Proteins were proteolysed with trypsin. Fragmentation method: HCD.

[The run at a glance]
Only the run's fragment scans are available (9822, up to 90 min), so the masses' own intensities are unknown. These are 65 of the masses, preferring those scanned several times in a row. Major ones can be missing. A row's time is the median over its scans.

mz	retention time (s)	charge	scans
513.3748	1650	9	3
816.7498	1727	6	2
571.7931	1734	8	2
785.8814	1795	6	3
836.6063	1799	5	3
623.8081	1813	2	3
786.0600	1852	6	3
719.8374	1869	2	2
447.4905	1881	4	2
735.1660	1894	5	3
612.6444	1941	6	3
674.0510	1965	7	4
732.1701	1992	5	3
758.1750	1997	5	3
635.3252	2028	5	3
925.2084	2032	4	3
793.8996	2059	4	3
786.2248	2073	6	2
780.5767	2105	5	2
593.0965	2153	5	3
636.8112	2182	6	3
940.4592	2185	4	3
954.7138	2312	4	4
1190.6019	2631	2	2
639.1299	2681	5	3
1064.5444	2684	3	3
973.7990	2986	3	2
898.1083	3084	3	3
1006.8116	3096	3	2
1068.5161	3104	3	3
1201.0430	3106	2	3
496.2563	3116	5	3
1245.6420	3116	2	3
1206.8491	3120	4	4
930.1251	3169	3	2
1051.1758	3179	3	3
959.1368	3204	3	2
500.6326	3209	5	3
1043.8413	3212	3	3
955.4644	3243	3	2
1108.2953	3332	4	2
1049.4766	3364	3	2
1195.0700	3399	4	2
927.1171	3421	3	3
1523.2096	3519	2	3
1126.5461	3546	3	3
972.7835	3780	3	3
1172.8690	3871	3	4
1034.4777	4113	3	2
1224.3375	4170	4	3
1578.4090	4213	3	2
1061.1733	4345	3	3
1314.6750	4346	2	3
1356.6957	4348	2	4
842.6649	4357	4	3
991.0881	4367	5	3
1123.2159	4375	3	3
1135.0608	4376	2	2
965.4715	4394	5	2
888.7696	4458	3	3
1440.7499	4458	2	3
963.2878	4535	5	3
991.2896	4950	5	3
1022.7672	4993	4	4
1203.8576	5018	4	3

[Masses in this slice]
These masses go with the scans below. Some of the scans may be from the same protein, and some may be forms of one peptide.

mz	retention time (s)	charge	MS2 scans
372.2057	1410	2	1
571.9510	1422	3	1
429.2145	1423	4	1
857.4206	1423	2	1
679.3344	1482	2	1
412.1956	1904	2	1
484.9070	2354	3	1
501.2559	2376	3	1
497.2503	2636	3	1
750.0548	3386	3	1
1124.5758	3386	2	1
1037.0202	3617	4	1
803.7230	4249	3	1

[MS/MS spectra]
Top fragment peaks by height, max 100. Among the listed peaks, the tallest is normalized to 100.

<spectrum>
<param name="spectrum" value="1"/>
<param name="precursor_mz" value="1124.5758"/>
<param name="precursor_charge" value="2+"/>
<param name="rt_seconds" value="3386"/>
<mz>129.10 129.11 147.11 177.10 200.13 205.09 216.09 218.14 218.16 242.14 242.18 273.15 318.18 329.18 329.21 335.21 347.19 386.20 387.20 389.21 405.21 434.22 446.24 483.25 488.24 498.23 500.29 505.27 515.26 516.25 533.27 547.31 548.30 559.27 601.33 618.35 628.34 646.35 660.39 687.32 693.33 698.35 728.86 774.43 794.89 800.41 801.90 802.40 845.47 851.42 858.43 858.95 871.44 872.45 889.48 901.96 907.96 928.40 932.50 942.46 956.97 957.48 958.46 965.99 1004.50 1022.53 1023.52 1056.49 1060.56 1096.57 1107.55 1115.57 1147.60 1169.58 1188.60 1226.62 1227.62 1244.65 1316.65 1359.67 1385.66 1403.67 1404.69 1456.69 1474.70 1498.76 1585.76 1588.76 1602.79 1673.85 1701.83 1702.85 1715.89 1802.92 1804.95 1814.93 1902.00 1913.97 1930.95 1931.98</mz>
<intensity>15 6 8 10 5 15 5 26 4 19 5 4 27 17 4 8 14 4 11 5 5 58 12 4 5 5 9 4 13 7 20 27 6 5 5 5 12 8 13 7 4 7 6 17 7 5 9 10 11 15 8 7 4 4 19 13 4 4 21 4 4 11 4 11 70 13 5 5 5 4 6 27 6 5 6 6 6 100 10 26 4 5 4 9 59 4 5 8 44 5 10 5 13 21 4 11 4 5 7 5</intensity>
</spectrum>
Candidate: GFIQSLKDDPSQSANLLSEAK 0.99
Fragment matches: y3 at 347.19, y4 at 434.22, y5 at 547.31, y6 at 660.39, y7 at 774.43, y8 at 845.47, y9 at 932.50, y10 at 1060.56, y11 at 1147.60, y12 at 1244.65, y13 at 1359.67, y15 at 1602.79, y15++ at 801.90, y16 at 1715.89, y16++ at 858.43, y17 at 1802.92, y17++ at 901.96, y18 at 1930.95, y18++ at 965.99, y19++ at 1022.53, b3 at 318.18, b4 at 446.24, b5 at 533.27, b6 at 646.35, b8 at 889.48, b9 at 1004.50, b11 at 1188.60, b12 at 1316.65, b13 at 1403.67, b14 at 1474.70, b15 at 1588.76, b15++ at 794.89, b16 at 1701.83, b16++ at 851.42, b17 at 1814.93, b17++ at 907.96, y3-H2O at 329.18, y12-H2O at 1226.62, y12-NH3 at 1227.62, y15-NH3 at 1585.76, y18-H2O++ at 956.97, y18-NH3++ at 957.48, b5-H2O at 515.26, b5-NH3 at 516.25, b6-H2O at 628.34, b8-NH3 at 872.45, b13-H2O at 1385.66, b14-H2O at 1456.69, b14-H2O++ at 728.86, a16 at 1673.85, precursor-H2O++ at 1115.57, y15++ isotope at 802.40

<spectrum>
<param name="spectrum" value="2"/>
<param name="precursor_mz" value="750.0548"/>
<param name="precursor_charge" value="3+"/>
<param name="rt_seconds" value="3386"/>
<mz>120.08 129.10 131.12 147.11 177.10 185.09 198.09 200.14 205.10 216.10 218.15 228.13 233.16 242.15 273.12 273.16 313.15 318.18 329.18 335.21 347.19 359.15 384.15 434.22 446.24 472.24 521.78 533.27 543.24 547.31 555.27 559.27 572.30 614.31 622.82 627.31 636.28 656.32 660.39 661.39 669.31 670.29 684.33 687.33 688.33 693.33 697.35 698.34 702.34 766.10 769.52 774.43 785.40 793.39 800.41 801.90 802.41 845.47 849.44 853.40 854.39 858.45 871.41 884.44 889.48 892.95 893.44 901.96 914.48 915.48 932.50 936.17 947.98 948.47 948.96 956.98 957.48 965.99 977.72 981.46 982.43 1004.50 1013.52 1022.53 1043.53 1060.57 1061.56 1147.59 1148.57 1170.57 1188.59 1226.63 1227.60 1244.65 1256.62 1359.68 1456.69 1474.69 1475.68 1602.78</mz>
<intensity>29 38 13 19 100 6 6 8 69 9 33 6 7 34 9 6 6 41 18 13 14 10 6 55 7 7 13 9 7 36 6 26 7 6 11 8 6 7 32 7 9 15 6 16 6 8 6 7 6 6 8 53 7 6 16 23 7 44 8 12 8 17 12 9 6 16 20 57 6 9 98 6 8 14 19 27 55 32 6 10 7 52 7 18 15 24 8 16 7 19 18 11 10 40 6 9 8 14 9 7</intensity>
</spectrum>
Same neutral mass as scan 1, in a different charge state and at about the same time. Recurring here: scan 1's y12, y13, y15, y15++, y16++, y17++, y18++ and y19++.
Candidate: GFIQSLKDDPSQSANLLSEAK 0.99
Fragment matches: y1 at 147.11, y2 at 218.15, y3 at 347.19, y4 at 434.22, y5 at 547.31, y6 at 660.39, y7 at 774.43, y8 at 845.47, y9 at 932.50, y10 at 1060.57, y11 at 1147.59, y12 at 1244.65, y12++ at 622.82, y13 at 1359.68, y15 at 1602.78, y15++ at 801.90, y16++ at 858.45, y17++ at 901.96, y18++ at 965.99, y19++ at 1022.53, b2 at 205.10, b3 at 318.18, b4 at 446.24, b5 at 533.27, b8 at 889.48, b9 at 1004.50, b11 at 1188.59, b13++ at 702.34, y1-H2O at 129.10, y2-H2O at 200.14, y3-H2O at 329.18, y9-H2O at 914.48, y9-NH3 at 915.48, y10-NH3 at 1043.53, y10-H2O++ at 521.78, y12-H2O at 1226.63, y12-NH3++ at 614.31, y15-NH3++ at 793.39, y16-H2O++ at 849.44, y17-H2O++ at 892.95, y17-NH3++ at 893.44, y18-H2O++ at 956.98, y18-NH3++ at 957.48, y19-H2O++ at 1013.52, b11-H2O at 1170.57, b13-H2O++ at 693.33, b14-H2O at 1456.69, a2 at 177.10, int. PS at 185.09, int. QS-H2O at 198.09, int. QS at 216.10, int. NL at 228.13, int. IQ at 242.15, int. SAN at 273.12, int. PSQ at 313.15, int. KDD at 359.15, int. LKDD at 472.24, immonium F at 120.08

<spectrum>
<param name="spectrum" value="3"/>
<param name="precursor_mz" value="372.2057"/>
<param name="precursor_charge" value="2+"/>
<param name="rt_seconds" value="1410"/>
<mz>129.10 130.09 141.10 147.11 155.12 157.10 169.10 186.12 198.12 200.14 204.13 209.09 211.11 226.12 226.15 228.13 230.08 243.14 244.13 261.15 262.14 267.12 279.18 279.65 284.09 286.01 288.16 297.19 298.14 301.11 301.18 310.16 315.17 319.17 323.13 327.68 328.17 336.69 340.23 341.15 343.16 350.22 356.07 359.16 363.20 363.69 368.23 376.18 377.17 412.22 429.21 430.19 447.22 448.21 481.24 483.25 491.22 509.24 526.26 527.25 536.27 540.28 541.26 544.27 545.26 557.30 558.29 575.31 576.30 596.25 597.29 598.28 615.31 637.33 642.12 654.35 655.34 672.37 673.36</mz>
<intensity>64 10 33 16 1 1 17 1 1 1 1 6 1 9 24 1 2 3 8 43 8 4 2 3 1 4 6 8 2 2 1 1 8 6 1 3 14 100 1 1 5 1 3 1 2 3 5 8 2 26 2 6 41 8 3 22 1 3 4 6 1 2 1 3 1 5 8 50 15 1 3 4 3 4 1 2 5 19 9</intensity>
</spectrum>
Candidate: APKADNK 0.99
Fragment matches: y1 at 147.11, y2 at 261.15, y3 at 376.18, y4 at 447.22, y5 at 575.31, y5++ at 288.16, y6 at 672.37, y6++ at 336.69, b2 at 169.10, b3 at 297.19, b4 at 368.23, b5 at 483.25, y1-H2O at 129.10, y1-NH3 at 130.09, y2-H2O at 243.14, y2-NH3 at 244.13, y3-NH3 at 359.16, y4-H2O at 429.21, y4-NH3 at 430.19, y5-H2O at 557.30, y5-NH3 at 558.29, y5-NH3++ at 279.65, y6-H2O at 654.35, y6-NH3 at 655.34, y6-H2O++ at 327.68, y6-NH3++ at 328.17, b3-H2O at 279.18, b4-H2O at 350.22, a2 at 141.10, a4 at 340.23, precursor-H2O++ at 363.20, precursor-NH3++ at 363.69, int. KA at 200.14, int. PK at 226.15, int. DN at 230.08, int. ADN at 301.11, int. KAD at 315.17, int. PKAD at 412.22, int. PKADN at 526.26

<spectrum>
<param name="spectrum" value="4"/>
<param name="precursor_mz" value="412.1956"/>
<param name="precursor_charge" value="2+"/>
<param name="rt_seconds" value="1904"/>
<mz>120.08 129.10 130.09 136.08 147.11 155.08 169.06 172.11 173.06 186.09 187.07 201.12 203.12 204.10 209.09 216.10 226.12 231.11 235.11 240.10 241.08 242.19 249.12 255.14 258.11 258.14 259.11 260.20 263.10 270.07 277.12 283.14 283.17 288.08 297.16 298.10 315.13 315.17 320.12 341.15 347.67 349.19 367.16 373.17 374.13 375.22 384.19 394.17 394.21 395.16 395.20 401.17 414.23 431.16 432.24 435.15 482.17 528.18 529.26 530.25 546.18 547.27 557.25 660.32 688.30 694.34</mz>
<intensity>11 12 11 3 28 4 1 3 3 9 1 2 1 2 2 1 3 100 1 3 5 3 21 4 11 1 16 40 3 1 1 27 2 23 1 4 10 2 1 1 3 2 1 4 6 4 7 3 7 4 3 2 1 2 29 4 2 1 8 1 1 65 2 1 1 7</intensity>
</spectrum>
Candidate: EFDGDIK 0.99
Fragment matches: y1 at 147.11, y2 at 260.20, y3 at 375.22, y4 at 432.24, y5 at 547.27, y6 at 694.34, y6++ at 347.67, b2 at 277.12, y1-H2O at 129.10, y1-NH3 at 130.09, y2-H2O at 242.19, y4-H2O at 414.23, y5-H2O at 529.26, y5-NH3 at 530.25, b2-H2O at 259.11, b3-H2O at 374.13, b4-H2O at 431.16, b5-H2O at 546.18, a2 at 249.12, int. DG at 173.06, int. FD-CO at 235.11, int. FD at 263.10, int. DGD at 288.08, int. FDG at 320.12, int. DGDI at 401.17, int. FDGD at 435.15, immonium F at 120.08

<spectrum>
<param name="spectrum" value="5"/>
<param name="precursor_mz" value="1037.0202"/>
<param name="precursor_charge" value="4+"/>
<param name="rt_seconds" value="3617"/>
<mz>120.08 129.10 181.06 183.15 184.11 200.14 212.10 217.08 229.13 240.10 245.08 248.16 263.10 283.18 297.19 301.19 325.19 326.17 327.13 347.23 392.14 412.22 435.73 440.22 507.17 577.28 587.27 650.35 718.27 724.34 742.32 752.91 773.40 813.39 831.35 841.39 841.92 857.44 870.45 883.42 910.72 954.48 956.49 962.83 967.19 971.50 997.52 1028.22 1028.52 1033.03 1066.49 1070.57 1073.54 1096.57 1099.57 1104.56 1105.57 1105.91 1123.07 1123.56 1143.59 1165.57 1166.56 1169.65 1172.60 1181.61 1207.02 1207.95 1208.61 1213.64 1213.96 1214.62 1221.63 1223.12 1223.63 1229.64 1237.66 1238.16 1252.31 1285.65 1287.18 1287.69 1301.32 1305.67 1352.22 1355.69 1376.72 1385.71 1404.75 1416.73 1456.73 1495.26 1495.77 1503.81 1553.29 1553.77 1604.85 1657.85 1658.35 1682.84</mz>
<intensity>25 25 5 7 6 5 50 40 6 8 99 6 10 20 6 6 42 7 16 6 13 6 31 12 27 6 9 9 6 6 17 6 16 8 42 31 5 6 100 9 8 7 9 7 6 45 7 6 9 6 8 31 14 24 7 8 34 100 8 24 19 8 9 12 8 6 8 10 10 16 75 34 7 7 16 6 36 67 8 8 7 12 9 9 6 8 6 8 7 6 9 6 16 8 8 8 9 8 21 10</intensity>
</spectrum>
Candidate: DEFDPNLPIDGTEEVPGKPGIKNPETGEVVTPPVDDVTK 0.99
Fragment matches: y2 at 248.16, y3 at 347.23, y5 at 577.28, y7 at 773.40, y8 at 870.45, y8++ at 435.73, y9 at 971.50, y10 at 1070.57, y11 at 1169.65, y13 at 1355.69, y16 at 1682.84, y16++ at 841.92, y21++ at 1096.57, y24++ at 1237.66, y25++ at 1287.18, y29++ at 1495.26, y32++ at 1657.85, y32+++ at 1105.57, b2 at 245.08, b3 at 392.14, b4 at 507.17, b6 at 718.27, b7 at 831.35, y1-H2O at 129.10, y9-NH3 at 954.48, b22-NH3++ at 1166.56, a2 at 217.08, int. PN-CO at 184.11, int. PN at 212.10, int. FD at 263.10, int. PGK at 283.18, int. PNL at 325.19, int. PID at 326.17, int. DPN at 327.13, int. PNLPID at 650.35, immonium F at 120.08, y32+++ isotope at 1105.91, y24++ isotope at 1238.16, y32++ isotope at 1658.35

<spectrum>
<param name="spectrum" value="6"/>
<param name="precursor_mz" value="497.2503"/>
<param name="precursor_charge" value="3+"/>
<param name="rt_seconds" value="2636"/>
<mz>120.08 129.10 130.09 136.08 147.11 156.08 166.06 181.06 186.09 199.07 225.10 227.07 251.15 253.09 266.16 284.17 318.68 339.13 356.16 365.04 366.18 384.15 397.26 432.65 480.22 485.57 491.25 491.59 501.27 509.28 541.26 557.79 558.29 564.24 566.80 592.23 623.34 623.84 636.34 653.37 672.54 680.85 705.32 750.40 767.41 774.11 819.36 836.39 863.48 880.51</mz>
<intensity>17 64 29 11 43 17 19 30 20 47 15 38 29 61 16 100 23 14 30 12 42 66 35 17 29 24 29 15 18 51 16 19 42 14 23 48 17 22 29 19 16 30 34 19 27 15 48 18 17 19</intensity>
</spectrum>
Candidate: EDLDHLNQQIHK 0.99
Fragment matches: y1 at 147.11, y2 at 284.17, y3 at 397.26, y5 at 653.37, y6 at 767.41, y8++ at 509.28, y9++ at 566.80, y10++ at 623.34, y11++ at 680.85, y1-H2O at 129.10, y1-NH3 at 130.09, y2-H2O at 266.16, y5-NH3 at 636.34, y5-NH3++ at 318.68, y6-NH3 at 750.40, y7-NH3 at 863.48, y9-H2O++ at 557.79, y9-NH3++ at 558.29, b2-H2O at 227.07, b5-H2O at 592.23, b6-H2O at 705.32, b7-H2O at 819.36, precursor-H2O+++ at 491.25, int. DH-CO at 225.10, int. HL at 251.15, int. DH at 253.09, int. LDH at 366.18, int. DHLN at 480.22, y10++ isotope at 623.84

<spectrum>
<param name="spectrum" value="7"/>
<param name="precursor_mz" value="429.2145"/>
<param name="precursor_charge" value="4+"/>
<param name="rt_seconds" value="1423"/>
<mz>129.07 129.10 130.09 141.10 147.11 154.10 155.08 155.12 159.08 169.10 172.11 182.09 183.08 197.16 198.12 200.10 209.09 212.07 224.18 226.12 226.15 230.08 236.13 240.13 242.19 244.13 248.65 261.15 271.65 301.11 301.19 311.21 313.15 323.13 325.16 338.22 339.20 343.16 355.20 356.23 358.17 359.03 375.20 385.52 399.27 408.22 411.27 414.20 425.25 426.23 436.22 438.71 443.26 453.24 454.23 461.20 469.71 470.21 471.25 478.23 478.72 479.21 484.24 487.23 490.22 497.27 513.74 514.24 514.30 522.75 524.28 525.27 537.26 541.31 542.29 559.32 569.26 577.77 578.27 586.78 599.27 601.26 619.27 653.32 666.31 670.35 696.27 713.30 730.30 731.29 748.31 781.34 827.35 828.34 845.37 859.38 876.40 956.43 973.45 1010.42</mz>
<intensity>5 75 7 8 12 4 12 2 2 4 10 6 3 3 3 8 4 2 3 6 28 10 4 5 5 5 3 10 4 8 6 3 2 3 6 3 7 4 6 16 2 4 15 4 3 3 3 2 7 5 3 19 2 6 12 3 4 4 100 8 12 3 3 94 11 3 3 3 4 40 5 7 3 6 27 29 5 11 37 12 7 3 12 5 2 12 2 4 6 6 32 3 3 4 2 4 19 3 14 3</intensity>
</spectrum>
Candidate: KLNDAQAPKEEDNNK 0.99
Fragment matches: y1 at 147.11, y2 at 261.15, y3 at 375.20, y4 at 490.22, y5 at 619.27, y6 at 748.31, y7 at 876.40, y7++ at 438.71, y8 at 973.45, y8++ at 487.23, y8+++ at 325.16, y9++ at 522.75, y10++ at 586.78, b2 at 242.19, b3 at 356.23, b4 at 471.25, b4++ at 236.13, b5 at 542.29, b5++ at 271.65, b6 at 670.35, y1-H2O at 129.10, y1-NH3 at 130.09, y2-NH3 at 244.13, y3-NH3 at 358.17, y5-H2O at 601.26, y6-H2O at 730.30, y6-NH3 at 731.29, y7-NH3 at 859.38, y8-NH3 at 956.43, y8-H2O++ at 478.23, y8-NH3++ at 478.72, y9-H2O++ at 513.74, y9-NH3++ at 514.24, y10-H2O++ at 577.77, y10-NH3++ at 578.27, b2-H2O at 224.18, b3-H2O at 338.22, b3-NH3 at 339.20, b4-H2O at 453.24, b4-NH3 at 454.23, b5-H2O at 524.28, b5-NH3 at 525.27, b6-NH3 at 653.32, a4 at 443.26, int. AP-CO at 141.10, int. AP at 169.10, int. AQ-CO at 172.11, int. AQ at 200.10, int. PK at 226.15, int. ND at 230.08, int. NDA at 301.11, int. LND at 343.16, int. PKE at 355.20, int. LNDA at 414.20, int. QAPK at 425.25, int. APKE at 426.23, int. PKEE at 484.24, int. PKEED at 599.27, int. PKEEDN at 713.30

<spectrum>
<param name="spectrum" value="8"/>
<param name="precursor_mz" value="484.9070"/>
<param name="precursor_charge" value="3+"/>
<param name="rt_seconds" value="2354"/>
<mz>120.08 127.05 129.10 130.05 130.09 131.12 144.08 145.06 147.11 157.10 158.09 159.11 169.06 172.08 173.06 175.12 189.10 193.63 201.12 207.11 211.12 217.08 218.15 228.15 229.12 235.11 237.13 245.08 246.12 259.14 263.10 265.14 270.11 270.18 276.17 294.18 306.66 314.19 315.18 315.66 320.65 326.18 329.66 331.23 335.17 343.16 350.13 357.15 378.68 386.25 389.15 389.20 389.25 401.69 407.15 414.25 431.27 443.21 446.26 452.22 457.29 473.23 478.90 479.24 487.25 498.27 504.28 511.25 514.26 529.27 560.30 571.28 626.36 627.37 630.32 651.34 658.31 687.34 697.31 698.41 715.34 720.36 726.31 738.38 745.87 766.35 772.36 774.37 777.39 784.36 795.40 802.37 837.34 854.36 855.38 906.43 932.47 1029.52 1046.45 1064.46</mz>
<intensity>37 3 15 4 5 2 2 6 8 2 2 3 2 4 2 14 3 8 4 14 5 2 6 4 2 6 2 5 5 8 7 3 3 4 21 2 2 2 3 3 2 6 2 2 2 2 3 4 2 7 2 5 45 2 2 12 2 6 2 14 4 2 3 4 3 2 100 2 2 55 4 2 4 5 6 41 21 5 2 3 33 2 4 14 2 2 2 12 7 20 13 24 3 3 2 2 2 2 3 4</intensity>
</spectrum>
Candidate: ARSVDEGSFDITR 0.99
Fragment matches: y1 at 175.12, y2 at 276.17, y3 at 389.25, y4 at 504.28, y5 at 651.34, y5++ at 326.18, y6 at 738.38, y7 at 795.40, b2 at 228.15, b3 at 315.18, b3++ at 158.09, b4 at 414.25, b5 at 529.27, b5++ at 265.14, b6 at 658.31, b6++ at 329.66, b7 at 715.34, b8 at 802.37, b8++ at 401.69, b10 at 1064.46, y2-NH3 at 259.14, y4-NH3 at 487.25, y6-H2O at 720.36, y7-H2O at 777.39, y7-H2O++ at 389.20, y8-H2O at 906.43, b2-NH3 at 211.12, b6-H2O++ at 320.65, b8-H2O at 784.36, b10-H2O at 1046.45, a4 at 386.25, a6 at 630.32, a7 at 687.34, a8 at 774.37, precursor-H2O+++ at 478.90, int. GS-H2O at 127.05, int. GS at 145.06, int. DI-CO at 201.12, int. SF-CO at 207.11, int. DE-CO at 217.08, int. DI at 229.12, int. SF at 235.11, int. DE at 245.08, int. FD at 263.10, int. SFD at 350.13, int. GSFD at 407.15, immonium F at 120.08, precursor-H2O+++ isotope at 479.24

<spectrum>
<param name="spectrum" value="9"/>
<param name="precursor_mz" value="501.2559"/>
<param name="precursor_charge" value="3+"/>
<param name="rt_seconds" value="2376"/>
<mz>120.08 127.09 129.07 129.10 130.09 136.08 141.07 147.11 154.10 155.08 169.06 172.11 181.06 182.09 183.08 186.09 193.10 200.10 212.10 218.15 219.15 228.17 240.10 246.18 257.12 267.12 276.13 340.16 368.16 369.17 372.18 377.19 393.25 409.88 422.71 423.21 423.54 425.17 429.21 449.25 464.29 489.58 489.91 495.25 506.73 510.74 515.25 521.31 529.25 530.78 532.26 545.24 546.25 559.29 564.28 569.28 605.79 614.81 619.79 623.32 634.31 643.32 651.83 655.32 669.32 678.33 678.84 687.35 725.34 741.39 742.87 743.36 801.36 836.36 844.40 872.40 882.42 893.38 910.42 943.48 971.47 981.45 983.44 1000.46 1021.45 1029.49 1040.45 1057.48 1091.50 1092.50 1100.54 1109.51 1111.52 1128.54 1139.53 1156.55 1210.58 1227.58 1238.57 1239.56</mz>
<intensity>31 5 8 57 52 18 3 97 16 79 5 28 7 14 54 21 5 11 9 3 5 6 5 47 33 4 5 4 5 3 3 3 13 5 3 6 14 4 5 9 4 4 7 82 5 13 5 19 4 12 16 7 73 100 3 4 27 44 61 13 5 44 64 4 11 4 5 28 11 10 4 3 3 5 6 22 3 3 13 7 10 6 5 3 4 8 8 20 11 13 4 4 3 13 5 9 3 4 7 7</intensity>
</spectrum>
Candidate: QAGQGYRGYGAFVK 0.99
Fragment matches: y1 at 147.11, y2 at 246.18, y3 at 393.25, y4 at 464.29, y5 at 521.31, y7 at 741.39, y8++ at 449.25, y9++ at 530.78, y10++ at 559.29, y11++ at 623.32, y12++ at 651.83, y13++ at 687.35, b2 at 200.10, b3 at 257.12, b9 at 981.45, b11 at 1109.51, b13++ at 678.33, y1-H2O at 129.10, y1-NH3 at 130.09, y2-H2O at 228.17, y10-NH3 at 1100.54, y11-NH3++ at 614.81, y12-NH3++ at 643.32, y13-NH3++ at 678.84, b2-H2O at 182.09, b2-NH3 at 183.08, b3-NH3 at 240.10, b4-NH3 at 368.16, b5-NH3 at 425.17, b7-H2O at 743.36, b7-H2O++ at 372.18, b8-NH3 at 801.36, b10-NH3 at 1021.45, b10-H2O++ at 510.74, b11-H2O at 1091.50, b11-H2O++ at 546.25, b12-H2O at 1238.57, b12-H2O++ at 619.79, b13-H2O++ at 669.32, a2 at 172.11, precursor-H2O+++ at 495.25, int. AG at 129.07, int. GQ at 186.09, int. GAF at 276.13, int. GYR at 377.19, immonium F at 120.08, immonium Y at 136.08, b11-H2O isotope at 1092.50, b12-H2O isotope at 1239.56

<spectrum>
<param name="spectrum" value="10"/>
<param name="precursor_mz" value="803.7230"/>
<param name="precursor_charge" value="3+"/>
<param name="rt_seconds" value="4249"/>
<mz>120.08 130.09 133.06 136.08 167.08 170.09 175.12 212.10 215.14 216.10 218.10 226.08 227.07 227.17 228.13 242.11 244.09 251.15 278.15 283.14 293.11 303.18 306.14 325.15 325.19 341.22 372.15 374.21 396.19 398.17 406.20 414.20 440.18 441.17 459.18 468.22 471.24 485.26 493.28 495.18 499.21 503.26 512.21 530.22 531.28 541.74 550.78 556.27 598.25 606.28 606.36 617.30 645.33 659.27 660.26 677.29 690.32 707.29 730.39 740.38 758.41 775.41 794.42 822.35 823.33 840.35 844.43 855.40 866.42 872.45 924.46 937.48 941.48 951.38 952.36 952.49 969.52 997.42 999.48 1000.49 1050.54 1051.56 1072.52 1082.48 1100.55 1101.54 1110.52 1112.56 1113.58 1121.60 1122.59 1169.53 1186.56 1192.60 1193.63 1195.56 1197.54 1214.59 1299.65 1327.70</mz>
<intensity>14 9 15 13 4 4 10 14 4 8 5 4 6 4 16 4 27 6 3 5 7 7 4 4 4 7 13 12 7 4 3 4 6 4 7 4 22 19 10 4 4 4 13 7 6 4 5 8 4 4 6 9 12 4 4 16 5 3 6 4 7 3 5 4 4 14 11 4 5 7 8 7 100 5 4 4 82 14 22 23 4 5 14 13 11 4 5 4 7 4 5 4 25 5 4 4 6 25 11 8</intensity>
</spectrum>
Candidate: DQQSAFYEILNMPNLNEVQR 0.99
Fragment matches: y1 at 175.12, y2 at 303.18, y4 at 531.28, y5 at 645.33, y6 at 758.41, y7 at 872.45, y8 at 969.52, y8++ at 485.26, y9 at 1100.55, y9++ at 550.78, y10 at 1214.59, b2 at 244.09, b3 at 372.15, b4 at 459.18, b5 at 530.22, b6 at 677.29, b7 at 840.35, b9 at 1082.48, b10 at 1195.56, y8-NH3 at 952.49, b2-H2O at 226.08, b2-NH3 at 227.07, b4-H2O at 441.17, b5-H2O at 512.21, b6-H2O at 659.27, b6-NH3 at 660.26, b7-NH3 at 823.33, b8-H2O at 951.38, b8-NH3 at 952.36, a2 at 216.10, int. PN at 212.10, int. IL at 227.17, int. LN at 228.13, int. YE at 293.11, int. SAF at 306.14, int. PNL at 325.19, int. ILN at 341.22, int. YEI at 406.20, int. FYE at 440.18, immonium F at 120.08, immonium Y at 136.08

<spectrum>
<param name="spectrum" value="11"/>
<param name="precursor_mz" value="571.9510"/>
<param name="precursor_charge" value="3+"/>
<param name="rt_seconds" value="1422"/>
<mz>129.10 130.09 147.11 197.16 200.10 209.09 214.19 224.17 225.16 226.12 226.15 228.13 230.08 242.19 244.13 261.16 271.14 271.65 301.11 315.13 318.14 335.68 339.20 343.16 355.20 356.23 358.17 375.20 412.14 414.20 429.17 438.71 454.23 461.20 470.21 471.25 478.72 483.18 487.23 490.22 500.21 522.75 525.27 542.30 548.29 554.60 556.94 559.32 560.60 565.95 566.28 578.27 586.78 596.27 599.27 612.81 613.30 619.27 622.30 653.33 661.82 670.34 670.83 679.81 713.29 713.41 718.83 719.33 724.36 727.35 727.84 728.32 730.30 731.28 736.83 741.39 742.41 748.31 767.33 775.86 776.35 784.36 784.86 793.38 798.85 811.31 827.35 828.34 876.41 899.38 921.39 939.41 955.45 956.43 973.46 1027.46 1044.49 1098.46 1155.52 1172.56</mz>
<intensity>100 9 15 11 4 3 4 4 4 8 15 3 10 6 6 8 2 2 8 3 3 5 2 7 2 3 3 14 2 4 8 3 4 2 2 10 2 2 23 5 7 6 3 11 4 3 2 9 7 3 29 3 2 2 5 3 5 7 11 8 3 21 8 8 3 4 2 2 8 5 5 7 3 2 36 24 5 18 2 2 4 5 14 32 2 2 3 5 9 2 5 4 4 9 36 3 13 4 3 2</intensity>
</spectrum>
Same neutral mass as scan 7, in a different charge state and at about the same time. The peaks in common include scan 7's y5, y6, y7, y7++, y8, y8++, y9++ and y10++.
Candidate: KLNDAQAPKEEDNNK 0.99
Fragment matches: y1 at 147.11, y2 at 261.16, y3 at 375.20, y4 at 490.22, y5 at 619.27, y6 at 748.31, y7 at 876.41, y7++ at 438.71, y8 at 973.46, y8++ at 487.23, y9 at 1044.49, y9++ at 522.75, y10 at 1172.56, y10++ at 586.78, y11++ at 622.30, y12++ at 679.81, y13++ at 736.83, y14++ at 793.38, b2 at 242.19, b3 at 356.23, b4 at 471.25, b5 at 542.30, b5++ at 271.65, b6++ at 335.68, b7 at 741.39, b10++ at 548.29, b11++ at 612.81, b13++ at 727.35, b14++ at 784.36, y1-H2O at 129.10, y1-NH3 at 130.09, y2-NH3 at 244.13, y3-NH3 at 358.17, y6-H2O at 730.30, y6-NH3 at 731.28, y8-H2O at 955.45, y8-NH3 at 956.43, y8-NH3++ at 478.72, y9-NH3 at 1027.46, y10-NH3 at 1155.52, y10-NH3++ at 578.27, y11-H2O++ at 613.30, y13-NH3++ at 728.32, y14-NH3++ at 784.86, b2-H2O at 224.17, b2-NH3 at 225.16, b3-NH3 at 339.20, b4-NH3 at 454.23, b5-NH3 at 525.27, b6-NH3 at 653.33, b7-NH3 at 724.36, b12-NH3++ at 661.82, b13-NH3++ at 718.83, b14-NH3++ at 775.86, a2 at 214.19, precursor-H2O+++ at 565.95, precursor-NH3+++ at 566.28, int. AQ at 200.10, int. PK at 226.15, int. LN at 228.13, int. ND at 230.08, int. AQA at 271.14, int. NDA at 301.11, int. DAQ at 315.13, int. LND at 343.16, int. PKE at 355.20, int. LNDA at 414.20, int. NDAQ at 429.17, int. PKEED at 599.27, b13-NH3++ isotope at 719.33, b13++ isotope at 727.84

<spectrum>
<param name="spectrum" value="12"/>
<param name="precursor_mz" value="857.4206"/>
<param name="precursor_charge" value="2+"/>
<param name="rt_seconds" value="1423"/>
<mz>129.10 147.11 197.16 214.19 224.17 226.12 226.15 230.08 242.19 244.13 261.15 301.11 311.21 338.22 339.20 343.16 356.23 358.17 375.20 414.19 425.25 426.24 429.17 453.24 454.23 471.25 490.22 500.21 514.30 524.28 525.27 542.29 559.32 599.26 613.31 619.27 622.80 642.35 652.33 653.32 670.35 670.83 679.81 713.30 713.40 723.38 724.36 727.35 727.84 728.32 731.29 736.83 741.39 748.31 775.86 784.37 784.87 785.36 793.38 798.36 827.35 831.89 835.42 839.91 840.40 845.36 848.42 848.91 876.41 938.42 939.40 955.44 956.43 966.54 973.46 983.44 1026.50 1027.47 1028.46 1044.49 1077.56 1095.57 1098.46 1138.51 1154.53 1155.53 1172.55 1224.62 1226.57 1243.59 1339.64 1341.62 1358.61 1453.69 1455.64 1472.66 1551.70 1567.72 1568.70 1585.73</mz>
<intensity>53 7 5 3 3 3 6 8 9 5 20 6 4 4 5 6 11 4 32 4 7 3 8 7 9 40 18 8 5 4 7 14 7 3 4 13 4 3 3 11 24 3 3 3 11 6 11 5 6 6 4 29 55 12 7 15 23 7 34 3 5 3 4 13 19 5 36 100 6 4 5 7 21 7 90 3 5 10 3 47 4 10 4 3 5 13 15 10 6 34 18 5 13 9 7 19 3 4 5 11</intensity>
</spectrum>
Same neutral mass as scan 7, at another charge and at about the same time. Recurring here: that scan's y1, y2, y3, y4, y5, y6, y7 and y8.
Candidate: KLNDAQAPKEEDNNK 0.99
Fragment matches: y1 at 147.11, y2 at 261.15, y3 at 375.20, y4 at 490.22, y5 at 619.27, y6 at 748.31, y7 at 876.41, y8 at 973.46, y9 at 1044.49, y10 at 1172.55, y11 at 1243.59, y12 at 1358.61, y12++ at 679.81, y13 at 1472.66, y13++ at 736.83, y14 at 1585.73, y14++ at 793.38, b2 at 242.19, b3 at 356.23, b4 at 471.25, b5 at 542.29, b6 at 670.35, b7 at 741.39, b9 at 966.54, b10 at 1095.57, b11 at 1224.62, b12 at 1339.64, b13 at 1453.69, b13++ at 727.35, b14 at 1567.72, b14++ at 784.37, y1-H2O at 129.10, y2-NH3 at 244.13, y3-NH3 at 358.17, y8-H2O at 955.44, y8-NH3 at 956.43, y9-NH3 at 1027.47, y10-H2O at 1154.53, y10-NH3 at 1155.53, y11-NH3 at 1226.57, y13-NH3 at 1455.64, y13-NH3++ at 728.32, y14-NH3 at 1568.70, y14-NH3++ at 784.87, b2-H2O at 224.17, b3-H2O at 338.22, b3-NH3 at 339.20, b4-H2O at 453.24, b4-NH3 at 454.23, b5-H2O at 524.28, b5-NH3 at 525.27, b6-H2O at 652.33, b6-NH3 at 653.32, b7-H2O at 723.38, b7-NH3 at 724.36, b10-H2O at 1077.56, b14-NH3++ at 775.86, a2 at 214.19, a5 at 514.30, a6 at 642.35, a7 at 713.40, precursor-H2O++ at 848.42, precursor-NH3++ at 848.91, int. PK at 226.15, int. ND at 230.08, int. NDA at 301.11, int. LND at 343.16, int. LNDA at 414.19, int. QAPK at 425.25, int. NDAQ at 429.17, int. PKEED at 599.26

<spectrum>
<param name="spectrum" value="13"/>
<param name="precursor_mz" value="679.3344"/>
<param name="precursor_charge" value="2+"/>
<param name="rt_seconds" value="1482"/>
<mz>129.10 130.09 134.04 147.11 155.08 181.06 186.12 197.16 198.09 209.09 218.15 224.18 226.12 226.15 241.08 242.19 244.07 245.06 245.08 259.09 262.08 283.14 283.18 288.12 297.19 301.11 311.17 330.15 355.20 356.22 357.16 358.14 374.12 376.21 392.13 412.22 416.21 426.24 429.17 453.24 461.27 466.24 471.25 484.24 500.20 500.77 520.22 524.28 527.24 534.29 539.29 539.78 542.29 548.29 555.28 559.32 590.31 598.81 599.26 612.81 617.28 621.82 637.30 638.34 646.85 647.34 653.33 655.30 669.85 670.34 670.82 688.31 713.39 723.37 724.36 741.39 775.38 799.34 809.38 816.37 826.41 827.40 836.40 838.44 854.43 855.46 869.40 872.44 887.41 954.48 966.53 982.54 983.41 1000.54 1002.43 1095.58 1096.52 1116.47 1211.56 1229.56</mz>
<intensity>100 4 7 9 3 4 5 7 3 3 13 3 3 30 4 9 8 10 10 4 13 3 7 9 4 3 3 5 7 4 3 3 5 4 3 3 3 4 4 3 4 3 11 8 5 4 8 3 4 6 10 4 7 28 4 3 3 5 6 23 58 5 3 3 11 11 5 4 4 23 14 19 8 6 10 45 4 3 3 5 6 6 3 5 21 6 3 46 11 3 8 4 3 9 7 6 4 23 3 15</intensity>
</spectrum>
Compared with scan 12, the neutral mass is about 356.17 Da lighter. Recurring here: that scan's b2, b3, b4, b5, b7, b9 and b10. Shifted by that mass: that scan's y8 to 617.28 (y5 here), y9 to 688.31 (y6 here), y10 to 816.37 (y7 here), y11 to 887.41 (y8 here), y12 to 1002.43 (y9 here).
Candidate: KLNDAQAPKEED 0.99
Fragment matches: y1 at 134.04, y3 at 392.13, y4 at 520.22, y5 at 617.28, y6 at 688.31, y7 at 816.37, y8 at 887.41, y9 at 1002.43, y10 at 1116.47, y11 at 1229.56, b2 at 242.19, b3 at 356.22, b4 at 471.25, b5 at 542.29, b7 at 741.39, b8 at 838.44, b9 at 966.53, b10 at 1095.58, b10++ at 548.29, b11++ at 612.81, y2-H2O at 245.08, y3-H2O at 374.12, y5-H2O at 599.26, y7-NH3 at 799.34, y8-H2O at 869.40, y11-H2O at 1211.56, b2-H2O at 224.18, b4-H2O at 453.24, b5-H2O at 524.28, b6-NH3 at 653.33, b7-H2O at 723.37, b7-NH3 at 724.36, b10-H2O++ at 539.29, b10-NH3++ at 539.78, a7 at 713.39, precursor-NH3++ at 670.82, int. PK at 226.15, int. EE-H2O at 241.08, int. EE at 259.09, int. APK at 297.19, int. NDA at 301.11, int. PKE at 355.20, int. NDAQ at 429.17, int. PKEE at 484.24

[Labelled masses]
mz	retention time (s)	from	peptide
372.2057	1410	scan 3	APKADNK
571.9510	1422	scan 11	KLNDAQAPKEEDNNK
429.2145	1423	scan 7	KLNDAQAPKEEDNNK
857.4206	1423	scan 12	KLNDAQAPKEEDNNK
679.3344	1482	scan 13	KLNDAQAPKEED
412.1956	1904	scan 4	EFDGDIK
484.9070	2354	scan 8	ARSVDEGSFDITR
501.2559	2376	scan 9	QAGQGYRGYGAFVK
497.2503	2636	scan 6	EDLDHLNQQIHK
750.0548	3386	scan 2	GFIQSLKDDPSQSANLLSEAK
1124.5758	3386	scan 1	GFIQSLKDDPSQSANLLSEAK
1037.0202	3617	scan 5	DEFDPNLPIDGTEEVPGKPGIKNPETGEVVTPPVDDVTK
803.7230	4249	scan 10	DQQSAFYEILNMPNLNEVQR